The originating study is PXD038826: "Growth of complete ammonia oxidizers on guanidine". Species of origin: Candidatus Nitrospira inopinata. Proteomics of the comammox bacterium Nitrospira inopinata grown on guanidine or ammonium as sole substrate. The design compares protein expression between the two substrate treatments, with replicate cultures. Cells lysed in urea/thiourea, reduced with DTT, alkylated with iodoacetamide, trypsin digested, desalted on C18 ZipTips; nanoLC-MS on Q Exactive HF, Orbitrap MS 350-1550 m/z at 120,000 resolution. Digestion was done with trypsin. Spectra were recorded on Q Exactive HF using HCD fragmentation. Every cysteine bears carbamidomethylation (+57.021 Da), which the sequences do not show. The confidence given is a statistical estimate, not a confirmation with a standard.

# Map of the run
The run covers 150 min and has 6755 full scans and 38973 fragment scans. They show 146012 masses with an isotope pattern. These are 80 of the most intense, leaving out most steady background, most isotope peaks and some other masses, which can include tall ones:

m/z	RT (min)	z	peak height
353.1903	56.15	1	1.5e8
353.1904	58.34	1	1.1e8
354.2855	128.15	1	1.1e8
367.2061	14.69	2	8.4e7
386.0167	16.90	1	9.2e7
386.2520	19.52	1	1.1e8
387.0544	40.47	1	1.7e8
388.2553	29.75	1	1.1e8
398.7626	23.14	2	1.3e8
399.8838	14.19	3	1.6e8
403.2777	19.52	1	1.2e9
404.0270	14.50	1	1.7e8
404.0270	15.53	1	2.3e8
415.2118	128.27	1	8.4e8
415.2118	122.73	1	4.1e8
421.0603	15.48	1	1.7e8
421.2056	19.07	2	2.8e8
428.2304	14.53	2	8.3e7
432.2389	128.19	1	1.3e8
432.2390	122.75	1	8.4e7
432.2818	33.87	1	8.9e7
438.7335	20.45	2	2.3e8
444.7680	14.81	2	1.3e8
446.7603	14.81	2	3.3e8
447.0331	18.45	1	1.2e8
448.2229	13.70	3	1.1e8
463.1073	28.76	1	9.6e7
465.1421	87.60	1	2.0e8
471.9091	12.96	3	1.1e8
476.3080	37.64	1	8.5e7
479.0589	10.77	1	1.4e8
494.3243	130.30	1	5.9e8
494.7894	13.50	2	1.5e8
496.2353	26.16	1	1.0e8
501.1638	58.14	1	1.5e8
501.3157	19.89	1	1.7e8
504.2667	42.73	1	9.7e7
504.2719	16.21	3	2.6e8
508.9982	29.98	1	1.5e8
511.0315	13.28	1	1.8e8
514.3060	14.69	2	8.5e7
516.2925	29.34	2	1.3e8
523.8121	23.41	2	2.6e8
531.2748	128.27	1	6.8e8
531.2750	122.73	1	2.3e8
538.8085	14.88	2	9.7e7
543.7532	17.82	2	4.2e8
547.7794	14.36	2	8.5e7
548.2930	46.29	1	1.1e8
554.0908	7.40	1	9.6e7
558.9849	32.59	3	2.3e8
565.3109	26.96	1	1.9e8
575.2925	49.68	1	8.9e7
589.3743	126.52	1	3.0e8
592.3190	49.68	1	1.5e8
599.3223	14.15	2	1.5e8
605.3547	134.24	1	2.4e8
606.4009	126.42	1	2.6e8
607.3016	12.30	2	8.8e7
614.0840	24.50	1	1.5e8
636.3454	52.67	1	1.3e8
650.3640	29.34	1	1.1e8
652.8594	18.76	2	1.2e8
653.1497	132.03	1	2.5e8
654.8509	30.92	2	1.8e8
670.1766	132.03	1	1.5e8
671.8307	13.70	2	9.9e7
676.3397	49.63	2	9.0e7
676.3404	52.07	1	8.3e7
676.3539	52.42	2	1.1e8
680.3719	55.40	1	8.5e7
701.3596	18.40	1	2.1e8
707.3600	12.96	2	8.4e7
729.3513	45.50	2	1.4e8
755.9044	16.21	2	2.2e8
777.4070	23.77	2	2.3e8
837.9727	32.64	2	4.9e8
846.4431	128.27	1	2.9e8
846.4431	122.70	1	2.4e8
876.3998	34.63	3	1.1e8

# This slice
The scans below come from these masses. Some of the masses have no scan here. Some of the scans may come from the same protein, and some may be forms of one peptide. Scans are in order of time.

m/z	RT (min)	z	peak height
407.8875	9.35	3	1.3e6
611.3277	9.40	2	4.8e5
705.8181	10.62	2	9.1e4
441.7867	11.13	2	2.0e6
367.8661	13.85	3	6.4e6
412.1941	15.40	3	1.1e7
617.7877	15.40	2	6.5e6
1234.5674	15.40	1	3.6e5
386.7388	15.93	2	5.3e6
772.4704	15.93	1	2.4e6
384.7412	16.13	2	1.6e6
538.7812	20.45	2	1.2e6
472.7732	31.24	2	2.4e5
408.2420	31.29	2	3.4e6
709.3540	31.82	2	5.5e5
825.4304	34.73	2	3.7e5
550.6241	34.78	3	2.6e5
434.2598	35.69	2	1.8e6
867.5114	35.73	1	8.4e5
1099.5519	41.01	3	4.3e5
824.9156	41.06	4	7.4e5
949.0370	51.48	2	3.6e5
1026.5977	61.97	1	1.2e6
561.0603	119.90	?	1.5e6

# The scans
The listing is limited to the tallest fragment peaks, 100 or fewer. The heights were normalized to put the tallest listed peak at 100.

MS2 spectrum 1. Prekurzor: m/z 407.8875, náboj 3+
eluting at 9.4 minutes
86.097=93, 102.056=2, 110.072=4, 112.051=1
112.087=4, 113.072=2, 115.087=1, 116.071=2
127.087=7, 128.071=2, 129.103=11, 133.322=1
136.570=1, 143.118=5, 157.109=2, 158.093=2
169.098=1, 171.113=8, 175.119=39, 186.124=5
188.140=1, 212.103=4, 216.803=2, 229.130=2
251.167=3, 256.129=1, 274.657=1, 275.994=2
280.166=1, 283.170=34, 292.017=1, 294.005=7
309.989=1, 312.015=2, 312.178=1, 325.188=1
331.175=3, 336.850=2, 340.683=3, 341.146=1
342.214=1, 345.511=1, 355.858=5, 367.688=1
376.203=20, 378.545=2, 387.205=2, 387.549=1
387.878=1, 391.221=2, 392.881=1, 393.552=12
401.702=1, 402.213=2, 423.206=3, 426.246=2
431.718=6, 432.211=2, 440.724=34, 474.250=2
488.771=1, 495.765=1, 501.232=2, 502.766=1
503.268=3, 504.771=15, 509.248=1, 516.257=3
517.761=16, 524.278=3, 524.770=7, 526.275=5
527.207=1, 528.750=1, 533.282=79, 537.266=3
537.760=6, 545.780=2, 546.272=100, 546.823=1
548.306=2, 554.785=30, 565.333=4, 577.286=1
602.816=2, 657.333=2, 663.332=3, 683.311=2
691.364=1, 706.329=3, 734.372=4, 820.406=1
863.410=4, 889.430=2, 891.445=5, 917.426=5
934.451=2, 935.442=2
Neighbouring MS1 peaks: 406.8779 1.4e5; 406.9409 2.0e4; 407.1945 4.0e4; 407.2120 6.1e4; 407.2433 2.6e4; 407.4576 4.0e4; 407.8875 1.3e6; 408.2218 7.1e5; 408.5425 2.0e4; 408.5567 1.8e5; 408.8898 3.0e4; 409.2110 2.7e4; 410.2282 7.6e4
Fragment annotation:
- 175.119: y1
- 312.178: y2
- 565.333: y4
- 283.170: y4^2+
- 340.683: y5^2+
- 376.203: y6^2+
- 440.724: y7^2+
- 526.275: y8^2+
- 554.785: y9^2+
- 171.113: b2
- 342.214: b3
- 157.109: y1-18
- 158.093: y1-17
- 391.221: y3-18
- 548.306: y4-17
- 274.657: y4-17^2+
- 663.332: y5-17
- 734.372: y6-17
- 367.688: y6-17^2+
- 863.410: y7-17
- 431.718: y7-18^2+
- 432.211: y7-17^2+
- 517.761: y8-17^2+
- 545.780: y9-18^2+
- 546.272: y9-17^2+
- 325.188: b3-17
- 143.118: a2
- 402.213: p-17^3+
- 229.130: internal GK[+43.0058]
- 86.097: immonium L/I
- 102.056: immonium E
- 110.072: immonium H
- 112.087: immonium R-17
Call: LGK[+43.0058]EADRPHR
Confidence: medium
Could also be: [+43.0058]-LGKEADRPHR, very low

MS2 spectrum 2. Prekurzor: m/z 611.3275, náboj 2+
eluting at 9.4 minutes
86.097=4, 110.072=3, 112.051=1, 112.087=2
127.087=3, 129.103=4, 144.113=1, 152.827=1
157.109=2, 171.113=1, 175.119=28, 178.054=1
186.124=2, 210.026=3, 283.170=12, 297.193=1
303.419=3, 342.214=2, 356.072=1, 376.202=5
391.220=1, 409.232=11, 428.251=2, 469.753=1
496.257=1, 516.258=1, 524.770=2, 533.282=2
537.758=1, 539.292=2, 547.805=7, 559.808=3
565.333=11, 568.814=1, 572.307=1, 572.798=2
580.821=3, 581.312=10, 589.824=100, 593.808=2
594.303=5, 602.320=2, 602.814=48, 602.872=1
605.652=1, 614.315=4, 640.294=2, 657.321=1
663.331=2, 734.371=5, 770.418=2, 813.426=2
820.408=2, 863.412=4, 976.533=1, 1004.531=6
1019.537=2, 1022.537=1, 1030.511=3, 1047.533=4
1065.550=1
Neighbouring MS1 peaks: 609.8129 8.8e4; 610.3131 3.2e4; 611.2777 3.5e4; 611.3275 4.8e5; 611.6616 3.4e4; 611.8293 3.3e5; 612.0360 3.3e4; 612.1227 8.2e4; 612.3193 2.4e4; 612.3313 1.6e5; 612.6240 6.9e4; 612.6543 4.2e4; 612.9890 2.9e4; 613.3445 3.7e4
Fragment annotation:
- 175.119: y1
- 409.232: y3
- 565.333: y4
- 376.202: y6^2+
- 1065.550: y9
- 533.282: y9^2+
- 342.214: b3
- 657.321: b6
- 813.426: b7
- 1047.533: b9
- 157.109: y1-18
- 391.220: y3-18
- 663.331: y5-17
- 734.371: y6-17
- 863.412: y7-17
- 496.257: y8-17^2+
- 524.770: y9-17^2+
- 640.294: b6-17
- 1030.511: b9-17
- 129.103: a1
- 186.124: a2
- 1019.537: a9
- 602.320: p-18^2+
- 602.814: p-17^2+
- 86.097: immonium L/I
- 110.072: immonium H
- 112.087: immonium R-17
Call: [+43.0058]-LGKEADRPHR
Confidence: low
Could also be: LGK[+43.0058]EADRPHR, very low

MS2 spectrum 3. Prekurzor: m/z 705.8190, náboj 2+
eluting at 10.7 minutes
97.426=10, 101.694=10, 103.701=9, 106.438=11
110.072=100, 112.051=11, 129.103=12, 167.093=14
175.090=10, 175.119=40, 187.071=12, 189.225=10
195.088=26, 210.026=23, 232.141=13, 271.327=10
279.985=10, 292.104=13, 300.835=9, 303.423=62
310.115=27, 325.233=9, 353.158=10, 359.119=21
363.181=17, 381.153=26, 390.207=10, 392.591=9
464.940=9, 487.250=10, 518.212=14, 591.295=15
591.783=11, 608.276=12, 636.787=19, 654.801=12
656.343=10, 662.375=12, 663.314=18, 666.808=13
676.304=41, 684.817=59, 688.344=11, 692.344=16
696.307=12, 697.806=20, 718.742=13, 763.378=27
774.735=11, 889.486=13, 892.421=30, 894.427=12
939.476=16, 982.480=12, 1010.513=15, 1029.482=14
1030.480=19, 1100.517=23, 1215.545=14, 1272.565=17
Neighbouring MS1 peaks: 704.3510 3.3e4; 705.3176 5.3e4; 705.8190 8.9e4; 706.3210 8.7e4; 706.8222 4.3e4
Fragment annotation:
- 175.119: y1
- 232.141: y2
- 363.181: y3
- 591.295: y5
- 692.344: y6
- 763.378: y7
- 892.421: y8
- 1029.482: y9
- 1100.517: y10
- 1215.545: y11
- 608.276: y11^2+
- 1272.565: y12
- 636.787: y12^2+
- 195.088: b2
- 310.115: b3
- 381.153: b4
- 518.212: b5
- 292.104: b3-18
- 167.093: a2
- 353.158: a4
- 696.307: p-18^2+
- 187.071: internal DA
- 110.072: immonium H
- 1030.480: y9 iso1
Call: HGDAHEATVEMGR selected as M+1
Confidence: high
Could also be: none

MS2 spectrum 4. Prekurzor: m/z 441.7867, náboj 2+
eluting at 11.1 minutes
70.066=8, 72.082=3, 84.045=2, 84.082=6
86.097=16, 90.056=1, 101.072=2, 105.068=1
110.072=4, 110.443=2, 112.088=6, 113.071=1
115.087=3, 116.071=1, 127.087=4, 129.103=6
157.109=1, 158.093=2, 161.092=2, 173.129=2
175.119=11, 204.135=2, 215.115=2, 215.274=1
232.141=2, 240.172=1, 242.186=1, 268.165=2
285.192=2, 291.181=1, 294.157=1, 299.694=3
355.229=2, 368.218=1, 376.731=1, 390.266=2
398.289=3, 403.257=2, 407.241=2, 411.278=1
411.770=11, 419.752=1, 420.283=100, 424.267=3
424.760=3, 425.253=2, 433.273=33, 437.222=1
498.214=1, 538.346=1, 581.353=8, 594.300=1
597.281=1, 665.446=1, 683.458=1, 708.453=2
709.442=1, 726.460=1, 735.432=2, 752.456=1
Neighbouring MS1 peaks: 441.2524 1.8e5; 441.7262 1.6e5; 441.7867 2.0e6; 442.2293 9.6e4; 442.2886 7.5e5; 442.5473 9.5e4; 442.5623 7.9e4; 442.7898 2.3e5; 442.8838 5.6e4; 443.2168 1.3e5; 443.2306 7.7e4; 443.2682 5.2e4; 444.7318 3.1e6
Fragment annotation:
- 175.119: y1
- 232.141: y2
- 299.694: y5^2+
- 285.192: b2
- 538.346: b4
- 708.453: b6
- 157.109: y1-18
- 158.093: y1-17
- 215.115: y2-17
- 425.253: y4-17
- 581.353: y5-17
- 291.181: y5-17^2+
- 752.456: y6-17
- 376.731: y6-17^2+
- 268.165: b2-17
- 424.267: b3-17
- 433.273: p-17^2+
- 70.066: immonium P
- 86.097: immonium L/I
- 112.088: immonium R-17
Call: LK[+43.0058]RPIGR
Confidence: medium
Could also be: [+43.0058]-LKRPIGR, very low

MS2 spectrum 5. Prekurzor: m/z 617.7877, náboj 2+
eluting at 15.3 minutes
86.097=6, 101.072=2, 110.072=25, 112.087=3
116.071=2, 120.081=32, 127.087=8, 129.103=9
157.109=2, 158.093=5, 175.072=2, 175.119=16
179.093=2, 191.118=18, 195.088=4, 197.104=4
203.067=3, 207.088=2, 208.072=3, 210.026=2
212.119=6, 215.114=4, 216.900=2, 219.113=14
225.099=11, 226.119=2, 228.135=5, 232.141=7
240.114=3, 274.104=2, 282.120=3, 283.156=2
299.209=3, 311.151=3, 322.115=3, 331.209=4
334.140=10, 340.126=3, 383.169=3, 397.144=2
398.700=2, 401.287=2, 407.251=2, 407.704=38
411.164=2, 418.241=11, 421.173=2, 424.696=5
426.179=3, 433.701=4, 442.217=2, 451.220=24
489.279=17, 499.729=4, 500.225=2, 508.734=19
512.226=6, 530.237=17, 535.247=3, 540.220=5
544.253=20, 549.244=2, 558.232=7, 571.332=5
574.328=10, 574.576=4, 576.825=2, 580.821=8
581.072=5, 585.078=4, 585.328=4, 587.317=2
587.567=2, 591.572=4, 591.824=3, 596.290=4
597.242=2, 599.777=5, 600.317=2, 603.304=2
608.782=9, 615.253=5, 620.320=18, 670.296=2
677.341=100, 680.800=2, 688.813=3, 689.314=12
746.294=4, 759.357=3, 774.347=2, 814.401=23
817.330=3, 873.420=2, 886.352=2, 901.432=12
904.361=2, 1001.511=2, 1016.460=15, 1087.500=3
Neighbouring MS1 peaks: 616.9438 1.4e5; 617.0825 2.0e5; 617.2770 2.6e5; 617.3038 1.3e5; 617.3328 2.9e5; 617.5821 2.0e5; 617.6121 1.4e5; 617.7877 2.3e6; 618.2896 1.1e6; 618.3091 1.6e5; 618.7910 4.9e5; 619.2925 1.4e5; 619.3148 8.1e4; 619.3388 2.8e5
Fragment annotation:
- 175.119: y1
- 232.141: y2
- 331.209: y3
- 418.241: y4
- 489.279: y5
- 620.320: y6
- 677.341: y7
- 814.401: y8
- 407.704: y8^2+
- 901.432: y9
- 451.220: y9^2+
- 1016.460: y10
- 508.734: y10^2+
- 1087.500: y11
- 544.253: y11^2+
- 219.113: b2
- 334.140: b3
- 421.173: b4
- 558.232: b5
- 615.253: b6
- 746.294: b7
- 817.330: b8
- 904.361: b9
- 157.109: y1-18
- 158.093: y1-17
- 215.114: y2-17
- 398.700: y8-18^2+
- 442.217: y9-18^2+
- 499.729: y10-18^2+
- 500.225: y10-17^2+
- 535.247: y11-18^2+
- 540.220: b5-18
- 597.242: b6-18
- 886.352: b9-18
- 191.118: a2
- 530.237: a5
- 608.782: p-18^2+
- 175.072: internal DS-28
- 195.088: internal HG
- 197.104: internal SH-28
- 203.067: internal DS
- 207.088: internal SH-18
- 225.099: internal SH
- 274.104: internal ADS
- 282.120: internal SHG
- 322.115: internal DSH-18
- 340.126: internal DSH
- 397.144: internal DSHG
- 411.164: internal ADSH
- 110.072: immonium H
- 112.087: immonium R-17
- 120.081: immonium F
Call: FADSHGMASVGR
Confidence: high
Could also be: none

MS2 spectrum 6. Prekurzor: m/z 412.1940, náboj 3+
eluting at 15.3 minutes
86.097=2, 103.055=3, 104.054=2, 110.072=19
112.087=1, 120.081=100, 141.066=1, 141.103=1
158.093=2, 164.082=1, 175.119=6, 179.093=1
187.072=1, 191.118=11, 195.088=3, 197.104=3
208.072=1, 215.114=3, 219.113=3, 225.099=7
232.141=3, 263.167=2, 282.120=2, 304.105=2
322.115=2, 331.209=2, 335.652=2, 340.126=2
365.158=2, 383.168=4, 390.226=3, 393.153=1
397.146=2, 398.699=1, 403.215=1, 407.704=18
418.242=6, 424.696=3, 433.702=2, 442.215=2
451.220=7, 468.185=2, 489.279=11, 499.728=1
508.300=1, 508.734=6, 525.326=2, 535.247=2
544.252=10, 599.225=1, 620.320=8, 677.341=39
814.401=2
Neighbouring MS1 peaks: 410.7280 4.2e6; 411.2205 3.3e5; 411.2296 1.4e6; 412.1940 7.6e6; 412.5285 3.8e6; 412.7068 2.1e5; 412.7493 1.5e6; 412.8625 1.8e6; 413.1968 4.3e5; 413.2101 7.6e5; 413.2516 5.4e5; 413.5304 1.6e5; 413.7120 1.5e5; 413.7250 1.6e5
Same neutral mass as scan 5, in a different charge state and at about the same time. Recurring here: that scan's y5, y6, y7, y8, y8^2+, y9^2+, y10^2+ and y11^2+.
Fragment annotation:
- 175.119: y1
- 232.141: y2
- 331.209: y3
- 418.242: y4
- 489.279: y5
- 620.320: y6
- 677.341: y7
- 814.401: y8
- 407.704: y8^2+
- 451.220: y9^2+
- 508.734: y10^2+
- 544.252: y11^2+
- 219.113: b2
- 158.093: y1-17
- 215.114: y2-17
- 398.699: y8-18^2+
- 442.215: y9-18^2+
- 499.728: y10-18^2+
- 535.247: y11-18^2+
- 191.118: a2
- 187.072: internal AD
- 195.088: internal HG
- 197.104: internal SH-28
- 225.099: internal SH
- 282.120: internal SHG
- 322.115: internal DSH-18
- 340.126: internal DSH
- 397.146: internal DSHG
- 104.054: immonium M
- 110.072: immonium H
- 112.087: immonium R-17
- 120.081: immonium F
Call: FADSHGMASVGR
Confidence: high
Could also be: none

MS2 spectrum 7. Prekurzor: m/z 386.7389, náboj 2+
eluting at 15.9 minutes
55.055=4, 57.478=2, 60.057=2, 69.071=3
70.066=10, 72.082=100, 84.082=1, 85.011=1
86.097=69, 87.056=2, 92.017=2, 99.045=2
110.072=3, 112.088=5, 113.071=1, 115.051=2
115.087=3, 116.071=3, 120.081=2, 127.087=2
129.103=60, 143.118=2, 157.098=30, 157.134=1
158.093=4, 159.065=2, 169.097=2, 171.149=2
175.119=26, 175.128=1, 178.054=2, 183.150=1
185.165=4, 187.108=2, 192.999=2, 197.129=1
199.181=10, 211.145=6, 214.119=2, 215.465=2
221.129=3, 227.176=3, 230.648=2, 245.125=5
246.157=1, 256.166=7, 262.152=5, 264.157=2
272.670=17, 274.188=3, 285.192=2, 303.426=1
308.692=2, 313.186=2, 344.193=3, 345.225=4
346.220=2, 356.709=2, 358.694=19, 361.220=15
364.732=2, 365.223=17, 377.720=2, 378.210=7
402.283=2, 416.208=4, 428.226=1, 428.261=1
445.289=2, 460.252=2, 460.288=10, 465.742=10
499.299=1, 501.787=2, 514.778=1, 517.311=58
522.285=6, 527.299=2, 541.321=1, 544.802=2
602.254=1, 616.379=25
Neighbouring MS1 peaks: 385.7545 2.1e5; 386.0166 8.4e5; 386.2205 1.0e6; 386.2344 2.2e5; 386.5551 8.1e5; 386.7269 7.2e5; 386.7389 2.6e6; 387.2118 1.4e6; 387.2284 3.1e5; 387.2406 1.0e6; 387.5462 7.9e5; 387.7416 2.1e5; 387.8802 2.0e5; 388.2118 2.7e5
Fragment annotation:
- 175.119: y1
- 262.152: y2
- 361.220: y3
- 460.288: y4
- 230.648: y4^2+
- 517.311: y5
- 616.379: y6
- 308.692: y6^2+
- 157.098: b2
- 256.166: b3
- 313.186: b4
- 158.093: y1-17
- 245.125: y2-17
- 344.193: y3-17
- 499.299: y5-18
- 129.103: a2
- 285.192: a4
- 169.097: internal VS-18
- 187.108: internal VS
- 72.082: immonium V
- 112.088: immonium R-17
Call: GVVGVVSR
Confidence: high
Could also be: none

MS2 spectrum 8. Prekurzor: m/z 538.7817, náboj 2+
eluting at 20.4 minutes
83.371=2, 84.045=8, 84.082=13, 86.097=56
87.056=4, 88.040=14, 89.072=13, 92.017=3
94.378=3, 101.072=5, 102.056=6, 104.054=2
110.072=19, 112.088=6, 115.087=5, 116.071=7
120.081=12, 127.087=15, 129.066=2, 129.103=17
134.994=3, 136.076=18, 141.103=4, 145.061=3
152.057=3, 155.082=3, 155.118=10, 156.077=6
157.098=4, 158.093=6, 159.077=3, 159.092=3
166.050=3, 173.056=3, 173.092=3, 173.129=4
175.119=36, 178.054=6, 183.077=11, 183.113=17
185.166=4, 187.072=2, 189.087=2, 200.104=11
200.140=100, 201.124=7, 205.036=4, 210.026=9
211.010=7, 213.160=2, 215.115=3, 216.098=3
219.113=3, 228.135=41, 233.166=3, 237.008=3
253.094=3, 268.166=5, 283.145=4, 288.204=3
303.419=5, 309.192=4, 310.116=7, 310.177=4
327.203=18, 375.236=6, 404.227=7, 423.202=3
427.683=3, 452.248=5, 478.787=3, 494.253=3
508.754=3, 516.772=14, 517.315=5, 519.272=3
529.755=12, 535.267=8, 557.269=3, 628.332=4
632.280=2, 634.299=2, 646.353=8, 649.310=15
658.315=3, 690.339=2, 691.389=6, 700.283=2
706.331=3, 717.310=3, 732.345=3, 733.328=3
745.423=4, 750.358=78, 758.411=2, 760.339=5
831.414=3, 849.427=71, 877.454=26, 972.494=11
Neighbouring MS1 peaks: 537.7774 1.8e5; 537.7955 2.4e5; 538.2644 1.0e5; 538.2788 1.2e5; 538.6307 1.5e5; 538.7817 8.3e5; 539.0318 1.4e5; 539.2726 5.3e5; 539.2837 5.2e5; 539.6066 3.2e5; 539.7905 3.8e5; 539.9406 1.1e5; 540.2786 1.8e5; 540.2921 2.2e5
Fragment annotation:
- 175.119: y1
- 288.204: y2
- 375.236: y3
- 535.267: y4
- 649.310: y5
- 750.358: y6
- 849.427: y7
- 228.135: b2
- 327.203: b3
- 158.093: y1-17
- 632.280: y5-17
- 732.345: y6-18
- 733.328: y6-17
- 831.414: y7-18
- 309.192: b3-18
- 310.177: b3-17
- 87.056: a1
- 200.140: a2
- 173.129: internal VT-28
- 183.113: internal VT-18
- 185.166: internal LV-28
- 201.124: internal VT
- 213.160: internal LV
- 216.098: internal TN
- 86.097: immonium L/I
- 112.088: immonium R-17
Call: NLVTNCSLR
Confidence: high
Could also be: none

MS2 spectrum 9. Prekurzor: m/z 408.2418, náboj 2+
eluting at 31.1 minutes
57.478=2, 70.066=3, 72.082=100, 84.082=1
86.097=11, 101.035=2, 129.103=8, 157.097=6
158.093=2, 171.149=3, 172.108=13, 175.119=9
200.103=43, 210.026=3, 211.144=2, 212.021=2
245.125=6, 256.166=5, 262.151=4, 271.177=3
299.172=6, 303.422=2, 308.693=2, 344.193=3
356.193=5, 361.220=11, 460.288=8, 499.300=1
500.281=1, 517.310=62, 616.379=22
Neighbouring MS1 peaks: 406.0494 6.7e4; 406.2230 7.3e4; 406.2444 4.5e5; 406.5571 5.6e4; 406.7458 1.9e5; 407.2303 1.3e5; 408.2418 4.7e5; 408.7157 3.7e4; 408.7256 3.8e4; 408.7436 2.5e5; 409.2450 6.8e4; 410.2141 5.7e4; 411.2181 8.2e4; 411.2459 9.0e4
Compared with scan 7, the neutral mass is about 43.01 Da heavier. Recurring here: that scan's y1, y2, y3, y4, y5, y6 and y6^2+. Shifted by that mass: scan 7's b2 to 200.103, b3 to 299.172, b4 to 356.193.
Fragment annotation:
- 175.119: y1
- 262.151: y2
- 361.220: y3
- 460.288: y4
- 517.310: y5
- 616.379: y6
- 308.693: y6^2+
- 101.035: b1
- 200.103: b2
- 299.172: b3
- 356.193: b4
- 158.093: y1-17
- 245.125: y2-17
- 344.193: y3-17
- 499.300: y5-18
- 500.281: y5-17
- 172.108: a2
- 271.177: a3
- 129.103: internal VG-28
- 157.097: internal VG
- 256.166: internal VVG
- 72.082: immonium V
Call: [+43.0058]-GVVGVVSR
Confidence: fairly high
Could also be: none

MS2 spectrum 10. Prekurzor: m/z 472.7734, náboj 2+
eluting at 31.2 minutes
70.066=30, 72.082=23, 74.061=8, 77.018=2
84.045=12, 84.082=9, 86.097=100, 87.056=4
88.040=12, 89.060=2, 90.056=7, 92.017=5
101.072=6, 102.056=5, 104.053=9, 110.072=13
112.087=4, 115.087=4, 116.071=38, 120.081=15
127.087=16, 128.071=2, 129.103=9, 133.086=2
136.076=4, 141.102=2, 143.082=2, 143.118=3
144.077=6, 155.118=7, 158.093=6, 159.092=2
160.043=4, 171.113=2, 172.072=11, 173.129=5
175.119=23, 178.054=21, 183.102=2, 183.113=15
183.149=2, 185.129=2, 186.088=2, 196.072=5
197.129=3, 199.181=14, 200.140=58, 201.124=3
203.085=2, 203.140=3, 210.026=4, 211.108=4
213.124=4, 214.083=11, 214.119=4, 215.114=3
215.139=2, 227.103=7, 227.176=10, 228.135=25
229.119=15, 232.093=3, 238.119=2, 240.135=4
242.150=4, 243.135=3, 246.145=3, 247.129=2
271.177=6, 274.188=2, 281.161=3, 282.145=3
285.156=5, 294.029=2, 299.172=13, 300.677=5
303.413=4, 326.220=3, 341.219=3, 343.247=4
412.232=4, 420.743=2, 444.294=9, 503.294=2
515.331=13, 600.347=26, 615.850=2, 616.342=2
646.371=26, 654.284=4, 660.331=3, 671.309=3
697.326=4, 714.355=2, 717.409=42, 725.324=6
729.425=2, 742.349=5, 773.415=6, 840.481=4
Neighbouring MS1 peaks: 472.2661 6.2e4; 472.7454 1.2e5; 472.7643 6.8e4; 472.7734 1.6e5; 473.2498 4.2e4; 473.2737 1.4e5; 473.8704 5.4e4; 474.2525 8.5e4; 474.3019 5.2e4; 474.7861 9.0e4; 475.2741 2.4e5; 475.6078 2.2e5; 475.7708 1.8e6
Fragment annotation:
- 175.119: y1
- 444.294: y4
- 515.331: y5
- 646.371: y6
- 717.409: y7
- 228.135: b2
- 299.172: b3
- 158.093: y1-17
- 211.108: b2-17
- 281.161: b3-18
- 282.145: b3-17
- 87.056: a1
- 200.140: a2
- 271.177: a3
- 185.129: internal LA
- 203.085: internal AM
- 341.219: internal AGVL
- 72.082: immonium V
- 86.097: immonium L/I
- 104.053: immonium M
- 112.087: immonium R-17
Call: NLAMAGVLR
Confidence: high
Could also be: none

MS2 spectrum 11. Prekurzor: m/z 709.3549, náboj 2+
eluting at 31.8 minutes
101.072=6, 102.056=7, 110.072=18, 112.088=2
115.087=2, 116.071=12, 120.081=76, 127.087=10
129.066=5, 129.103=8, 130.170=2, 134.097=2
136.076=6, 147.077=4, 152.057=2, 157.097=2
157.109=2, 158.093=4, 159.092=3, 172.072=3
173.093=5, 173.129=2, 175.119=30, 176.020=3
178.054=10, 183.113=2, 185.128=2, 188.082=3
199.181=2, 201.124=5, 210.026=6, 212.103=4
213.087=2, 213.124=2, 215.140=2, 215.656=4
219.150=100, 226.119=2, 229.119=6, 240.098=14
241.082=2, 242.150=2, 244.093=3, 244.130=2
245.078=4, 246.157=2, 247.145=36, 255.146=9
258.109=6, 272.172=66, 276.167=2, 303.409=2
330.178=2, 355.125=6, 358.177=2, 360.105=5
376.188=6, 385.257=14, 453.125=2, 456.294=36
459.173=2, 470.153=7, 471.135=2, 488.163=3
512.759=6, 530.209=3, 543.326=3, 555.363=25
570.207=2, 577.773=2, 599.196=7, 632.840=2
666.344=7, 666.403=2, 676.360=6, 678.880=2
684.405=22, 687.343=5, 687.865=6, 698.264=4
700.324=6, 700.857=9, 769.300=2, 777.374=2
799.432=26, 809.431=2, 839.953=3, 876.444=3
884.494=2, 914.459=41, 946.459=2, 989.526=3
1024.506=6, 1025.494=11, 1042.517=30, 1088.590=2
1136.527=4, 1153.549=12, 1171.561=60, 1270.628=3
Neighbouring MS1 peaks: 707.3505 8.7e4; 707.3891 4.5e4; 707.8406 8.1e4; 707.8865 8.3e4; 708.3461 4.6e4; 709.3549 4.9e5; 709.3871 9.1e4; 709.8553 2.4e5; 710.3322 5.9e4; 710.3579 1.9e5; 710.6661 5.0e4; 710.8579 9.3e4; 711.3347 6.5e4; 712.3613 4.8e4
Fragment annotation:
- 175.119: y1
- 272.172: y2
- 385.257: y3
- 456.294: y4
- 555.363: y5
- 684.405: y6
- 799.432: y7
- 914.459: y8
- 1042.517: y9
- 1171.561: y10
- 1270.628: y11
- 247.145: b2
- 376.188: b3
- 157.109: y1-18
- 158.093: y1-17
- 255.146: y2-17
- 1024.506: y9-18
- 1025.494: y9-17
- 512.759: y9-18^2+
- 1153.549: y10-18
- 577.773: y10-17^2+
- 358.177: b3-18
- 219.150: a2
- 185.128: internal AI
- 201.124: internal VE-28
- 229.119: internal VE
- 240.098: internal EQ-18
- 244.093: internal QD
- 245.078: internal DE
- 258.109: internal EQ
- 360.105: internal DDE
- 459.173: internal DDEV
- 488.163: internal EQDD
- 101.072: immonium Q
- 102.056: immonium E
- 112.088: immonium R-17
- 120.081: immonium F
Call: FVEQDDEVAIPR
Confidence: high
Could also be: none

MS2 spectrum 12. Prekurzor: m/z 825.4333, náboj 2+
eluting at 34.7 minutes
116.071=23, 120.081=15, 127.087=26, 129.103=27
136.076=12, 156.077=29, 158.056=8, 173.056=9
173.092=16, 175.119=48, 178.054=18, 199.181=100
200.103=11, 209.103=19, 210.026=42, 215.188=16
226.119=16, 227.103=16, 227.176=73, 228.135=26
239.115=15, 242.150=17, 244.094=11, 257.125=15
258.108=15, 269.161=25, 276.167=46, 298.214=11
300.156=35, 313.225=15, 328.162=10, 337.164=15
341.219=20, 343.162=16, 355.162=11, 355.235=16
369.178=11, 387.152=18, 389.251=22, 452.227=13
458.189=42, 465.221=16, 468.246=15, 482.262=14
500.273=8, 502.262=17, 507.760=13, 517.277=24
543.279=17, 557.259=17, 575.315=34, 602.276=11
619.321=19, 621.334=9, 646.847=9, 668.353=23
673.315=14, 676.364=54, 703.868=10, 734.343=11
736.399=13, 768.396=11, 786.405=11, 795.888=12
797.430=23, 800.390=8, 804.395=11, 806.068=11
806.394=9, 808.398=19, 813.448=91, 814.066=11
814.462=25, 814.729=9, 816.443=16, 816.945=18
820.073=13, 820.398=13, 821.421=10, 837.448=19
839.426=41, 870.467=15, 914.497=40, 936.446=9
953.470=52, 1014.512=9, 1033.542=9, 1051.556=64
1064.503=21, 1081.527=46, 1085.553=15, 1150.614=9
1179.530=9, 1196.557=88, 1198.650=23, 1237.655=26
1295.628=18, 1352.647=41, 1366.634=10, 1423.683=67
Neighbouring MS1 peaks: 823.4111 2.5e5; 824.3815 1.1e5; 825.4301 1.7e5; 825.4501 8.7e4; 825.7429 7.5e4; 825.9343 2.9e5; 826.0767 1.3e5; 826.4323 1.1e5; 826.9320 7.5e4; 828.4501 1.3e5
Fragment annotation:
- 175.119: y1
- 276.167: y2
- 389.251: y3
- 575.315: y5
- 676.364: y6
- 839.426: y7
- 953.470: y8
- 1081.527: y9
- 1196.557: y10
- 1295.628: y11
- 1352.647: y12
- 1423.683: y13
- 227.176: b2
- 298.214: b3
- 355.235: b4
- 821.421: y7-18
- 936.446: y8-17
- 1064.503: y9-17
- 1179.530: y10-17
- 199.181: a2
- 228.135: internal AGV
- 242.150: internal IAG
- 300.156: internal GEI
- 341.219: internal IAGV
- 343.162: internal VDQ
- 136.076: immonium Y
Call: IIAGVDQNYTGEITR
Confidence: high
Could also be: none

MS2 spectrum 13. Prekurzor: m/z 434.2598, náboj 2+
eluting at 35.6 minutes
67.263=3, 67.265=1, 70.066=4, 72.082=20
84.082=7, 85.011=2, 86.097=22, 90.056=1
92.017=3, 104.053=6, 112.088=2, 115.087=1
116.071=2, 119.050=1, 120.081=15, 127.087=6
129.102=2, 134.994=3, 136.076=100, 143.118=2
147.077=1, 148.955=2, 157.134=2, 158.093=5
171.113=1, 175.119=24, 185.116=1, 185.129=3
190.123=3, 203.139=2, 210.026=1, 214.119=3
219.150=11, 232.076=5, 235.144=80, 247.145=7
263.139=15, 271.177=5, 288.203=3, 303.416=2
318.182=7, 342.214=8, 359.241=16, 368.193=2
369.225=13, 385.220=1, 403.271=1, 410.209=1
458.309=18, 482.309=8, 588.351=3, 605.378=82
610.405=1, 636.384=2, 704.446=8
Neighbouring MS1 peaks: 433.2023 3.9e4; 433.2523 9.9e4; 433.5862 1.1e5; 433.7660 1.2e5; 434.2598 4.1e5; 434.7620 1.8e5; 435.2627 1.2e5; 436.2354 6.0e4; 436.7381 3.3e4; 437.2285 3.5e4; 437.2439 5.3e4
Fragment annotation:
- 175.119: y1
- 288.203: y2
- 359.241: y3
- 458.309: y4
- 605.378: y5
- 704.446: y6
- 263.139: b2
- 410.209: b3
- 158.093: y1-17
- 271.177: y2-17
- 342.214: y3-17
- 588.351: y5-17
- 235.144: a2
- 143.118: internal VA-28
- 157.134: internal AL-28
- 171.113: internal VA
- 185.129: internal AL
- 219.150: internal VF-28
- 247.145: internal VF
- 318.182: internal FVA
- 72.082: immonium V
- 86.097: immonium L/I
- 112.088: immonium R-17
- 120.081: immonium F
- 136.076: immonium Y
Call: YVFVALR
Confidence: high
Could also be: none

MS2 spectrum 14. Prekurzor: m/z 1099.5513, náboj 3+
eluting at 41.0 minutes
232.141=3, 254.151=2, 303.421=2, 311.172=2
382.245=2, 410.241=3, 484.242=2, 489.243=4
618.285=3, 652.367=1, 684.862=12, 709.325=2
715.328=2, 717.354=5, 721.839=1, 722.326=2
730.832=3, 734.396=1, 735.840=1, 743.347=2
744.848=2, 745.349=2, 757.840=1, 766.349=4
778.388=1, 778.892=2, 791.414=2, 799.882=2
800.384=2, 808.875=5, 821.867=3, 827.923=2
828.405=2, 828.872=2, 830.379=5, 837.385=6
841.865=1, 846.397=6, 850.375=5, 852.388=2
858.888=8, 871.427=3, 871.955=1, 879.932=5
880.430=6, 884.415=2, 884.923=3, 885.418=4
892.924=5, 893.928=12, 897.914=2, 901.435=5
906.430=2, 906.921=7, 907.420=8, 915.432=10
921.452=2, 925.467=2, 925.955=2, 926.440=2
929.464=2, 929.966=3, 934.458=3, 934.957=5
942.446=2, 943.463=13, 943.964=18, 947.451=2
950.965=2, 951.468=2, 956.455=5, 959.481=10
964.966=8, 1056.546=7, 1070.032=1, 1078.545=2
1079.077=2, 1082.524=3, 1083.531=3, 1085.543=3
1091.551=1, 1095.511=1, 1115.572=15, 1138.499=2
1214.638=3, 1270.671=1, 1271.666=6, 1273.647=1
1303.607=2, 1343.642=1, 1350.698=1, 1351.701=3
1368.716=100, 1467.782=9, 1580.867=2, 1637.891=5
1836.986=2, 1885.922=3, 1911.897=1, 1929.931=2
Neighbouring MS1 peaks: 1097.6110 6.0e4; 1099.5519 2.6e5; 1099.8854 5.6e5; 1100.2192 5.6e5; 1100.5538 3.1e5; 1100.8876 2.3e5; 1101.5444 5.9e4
Fragment annotation: -
Call: no peptide assigned

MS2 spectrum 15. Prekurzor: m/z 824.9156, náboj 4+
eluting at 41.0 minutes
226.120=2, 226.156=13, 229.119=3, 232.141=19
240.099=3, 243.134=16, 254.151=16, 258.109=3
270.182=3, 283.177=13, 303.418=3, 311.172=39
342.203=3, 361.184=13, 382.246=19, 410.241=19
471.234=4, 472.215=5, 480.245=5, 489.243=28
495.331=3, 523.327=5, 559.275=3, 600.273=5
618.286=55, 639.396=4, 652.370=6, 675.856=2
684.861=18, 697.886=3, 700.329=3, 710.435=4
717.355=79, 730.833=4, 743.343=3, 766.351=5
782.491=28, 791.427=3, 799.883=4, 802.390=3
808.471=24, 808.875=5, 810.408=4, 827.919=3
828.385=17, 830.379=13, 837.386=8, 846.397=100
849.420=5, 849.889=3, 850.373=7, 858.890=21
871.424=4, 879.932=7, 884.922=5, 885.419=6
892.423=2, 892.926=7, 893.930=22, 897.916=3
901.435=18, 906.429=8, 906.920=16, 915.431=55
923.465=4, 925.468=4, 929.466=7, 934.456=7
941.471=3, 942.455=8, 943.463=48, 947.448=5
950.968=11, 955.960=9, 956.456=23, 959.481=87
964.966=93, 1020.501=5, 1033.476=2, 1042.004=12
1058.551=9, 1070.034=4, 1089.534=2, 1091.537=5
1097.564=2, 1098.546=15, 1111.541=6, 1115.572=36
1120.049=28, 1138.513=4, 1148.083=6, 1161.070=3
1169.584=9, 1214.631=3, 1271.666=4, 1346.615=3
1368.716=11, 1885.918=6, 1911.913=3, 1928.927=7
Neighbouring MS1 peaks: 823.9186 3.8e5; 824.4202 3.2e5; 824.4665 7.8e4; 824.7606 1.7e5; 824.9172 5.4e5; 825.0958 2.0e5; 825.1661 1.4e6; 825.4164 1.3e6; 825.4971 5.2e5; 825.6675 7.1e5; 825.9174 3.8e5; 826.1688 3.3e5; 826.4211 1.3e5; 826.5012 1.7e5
Fragment annotation:
- 232.141: y2
- 361.184: y3
- 489.243: y4
- 618.286: y5
- 717.355: y6
- 846.397: y7
- 959.481: y8
- 480.245: y8^2+
- 1058.551: y9
- 1115.572: y10
- 1214.631: y11
- 1271.666: y12
- 1368.716: y13
- 684.861: y13^2+
- 1138.513: b11
- 1346.615: b13
- 730.833: b14^2+
- 766.351: b15^2+
- 830.379: b16^2+
- 858.890: b17^2+
- 915.431: b18^2+
- 1928.927: b19
- 964.966: b19^2+
- 1042.004: b21^2+
- 1091.537: b22^2+
- 1120.049: b23^2+
- 1169.584: b24^2+
- 471.234: y4-18
- 472.215: y4-17
- 600.273: y5-18
- 700.329: y6-17
- 828.385: y7-18
- 941.471: y8-18
- 942.455: y8-17
- 1097.564: y10-18
- 1098.546: y10-17
- 675.856: y13-18^2+
- 849.889: b17-18^2+
- 850.373: b17-17^2+
- 906.429: b18-18^2+
- 906.920: b18-17^2+
- 1911.913: b19-17
- 955.960: b19-18^2+
- 956.456: b19-17^2+
- 1111.541: b23-17^2+
- 1161.070: b24-17^2+
- 229.119: internal EV
- 240.099: internal EQ-18
- 243.134: internal IE
- 254.151: internal VPG
- 258.109: internal EQ
- 270.182: internal GLV
- 311.172: internal PGVG
- 342.203: internal VIE
- 410.241: internal PGVGV
- 523.327: internal PGVGVI
Call: GSSPLTGDHK[+43.0058]DAHNAQGLVPGVGVIEVEQEGR
Confidence: fairly high
Could also be: none

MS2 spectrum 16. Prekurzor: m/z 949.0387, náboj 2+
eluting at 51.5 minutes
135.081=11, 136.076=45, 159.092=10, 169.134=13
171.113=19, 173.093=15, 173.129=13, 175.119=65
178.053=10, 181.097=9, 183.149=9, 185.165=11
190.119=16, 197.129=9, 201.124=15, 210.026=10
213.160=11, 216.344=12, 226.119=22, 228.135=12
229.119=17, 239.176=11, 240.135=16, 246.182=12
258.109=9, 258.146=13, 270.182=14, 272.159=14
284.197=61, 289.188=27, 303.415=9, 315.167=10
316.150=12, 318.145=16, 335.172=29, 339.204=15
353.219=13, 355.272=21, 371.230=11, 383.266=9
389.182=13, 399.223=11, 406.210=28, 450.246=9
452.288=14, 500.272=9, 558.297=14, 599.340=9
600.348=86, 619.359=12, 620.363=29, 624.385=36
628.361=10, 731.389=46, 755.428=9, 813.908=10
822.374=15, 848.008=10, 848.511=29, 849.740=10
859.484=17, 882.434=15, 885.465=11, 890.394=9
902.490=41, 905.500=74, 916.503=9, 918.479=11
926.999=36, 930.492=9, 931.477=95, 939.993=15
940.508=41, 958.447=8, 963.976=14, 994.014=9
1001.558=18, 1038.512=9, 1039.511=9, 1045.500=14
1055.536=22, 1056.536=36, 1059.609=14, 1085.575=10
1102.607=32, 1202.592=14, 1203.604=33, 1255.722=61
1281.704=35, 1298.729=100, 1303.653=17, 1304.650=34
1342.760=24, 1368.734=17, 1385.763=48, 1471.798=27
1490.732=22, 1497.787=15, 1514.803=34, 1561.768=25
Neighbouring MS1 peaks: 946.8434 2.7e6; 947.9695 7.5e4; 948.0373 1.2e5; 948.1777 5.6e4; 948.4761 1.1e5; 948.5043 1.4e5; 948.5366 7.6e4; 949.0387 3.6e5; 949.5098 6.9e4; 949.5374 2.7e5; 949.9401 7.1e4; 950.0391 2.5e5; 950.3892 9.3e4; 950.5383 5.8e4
Fragment annotation:
- 175.119: y1
- 600.348: y6
- 731.389: y7
- 902.490: y8
- 1001.558: y9
- 1102.607: y10
- 1298.729: y12
- 1385.763: y13
- 1514.803: y14
- 171.113: b2
- 284.197: b3
- 383.266: b4
- 599.340: b6
- 885.465: y8-17
- 1085.575: y10-17
- 1281.704: y12-17
- 1368.734: y13-17
- 1497.787: y14-17
- 355.272: a4
- 270.182: internal GLV
- 272.159: internal GTL
- 316.150: internal VES
- 399.223: internal GLVE
Call: LGLVESPVTVK[+43.0058]MPGGTLR
Confidence: fairly high
Could also be: none

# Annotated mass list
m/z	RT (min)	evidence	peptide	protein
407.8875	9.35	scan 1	LGK[+43.0058]EADRPHR (site uncertain)	yjjK
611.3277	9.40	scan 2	[+43.0058]-LGKEADRPHR (site uncertain)	yjjK
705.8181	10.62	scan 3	HGDAHEATVEMGR selected as M+1	dapF
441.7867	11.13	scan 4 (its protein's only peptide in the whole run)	LK[+43.0058]RPIGR (site uncertain)	Uncharacterized protein (A0A0S4KWE2) (rests on one peptide)
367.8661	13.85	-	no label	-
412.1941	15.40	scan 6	FADSHGMASVGR	YncE family protein (A0A0S4KS31)
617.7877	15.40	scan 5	FADSHGMASVGR	YncE family protein (A0A0S4KS31)
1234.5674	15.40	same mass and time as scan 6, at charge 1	FADSHGMASVGR	YncE family protein (A0A0S4KS31)
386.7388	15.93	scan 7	GVVGVVSR	sucD
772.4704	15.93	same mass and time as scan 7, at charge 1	GVVGVVSR	sucD
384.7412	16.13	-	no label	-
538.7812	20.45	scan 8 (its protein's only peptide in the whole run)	NLVTNCSLR	Uncharacterized protein (A0A0S4KX90) (rests on one peptide)
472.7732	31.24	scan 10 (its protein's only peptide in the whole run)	NLAMAGVLR	Putative O-methyltransferase family protein (A0A0S4KQQ7) (rests on one peptide)
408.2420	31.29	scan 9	[+43.0058]-GVVGVVSR	sucD
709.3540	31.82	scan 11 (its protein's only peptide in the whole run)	FVEQDDEVAIPR	histidine kinase (A0A0S4KUP7) (rests on one peptide)
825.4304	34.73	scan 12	IIAGVDQNYTGEITR	yjjK
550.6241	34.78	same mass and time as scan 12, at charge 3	IIAGVDQNYTGEITR	yjjK
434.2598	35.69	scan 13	YVFVALR	YncE family protein (A0A0S4KS31)
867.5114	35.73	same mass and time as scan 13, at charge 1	YVFVALR	YncE family protein (A0A0S4KS31)
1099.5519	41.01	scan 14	no label	-
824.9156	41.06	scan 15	GSSPLTGDHK[+43.0058]DAHNAQGLVPGVGVIEVEQEGR	YncE family protein (A0A0S4KS31)
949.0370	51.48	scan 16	LGLVESPVTVK[+43.0058]MPGGTLR	dapF
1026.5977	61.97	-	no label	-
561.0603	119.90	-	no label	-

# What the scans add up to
- Scans 1, 2 and 12: 2 peptides of Energy-dependent translational throttle protein EttA (yjjK, A0A0S4KMY0, Candidatus Nitrospira). These scans cover residues 55-69 and 542-551 of its 560 residues.
- Scans 3 and 16: 2 peptides of Diaminopimelate epimerase (dapF, A0A0S4KPH0, Candidatus Nitrospira). These scans cover residues 113-125 and 240-257 of its 289 residues.
- Scans 5, 6, 13 and 15: 3 peptides of YncE family protein (NITINOP_0139, A0A0S4KS31, Candidatus Nitrospira). These scans cover residues 290-301 and 350-388 of its 417 residues.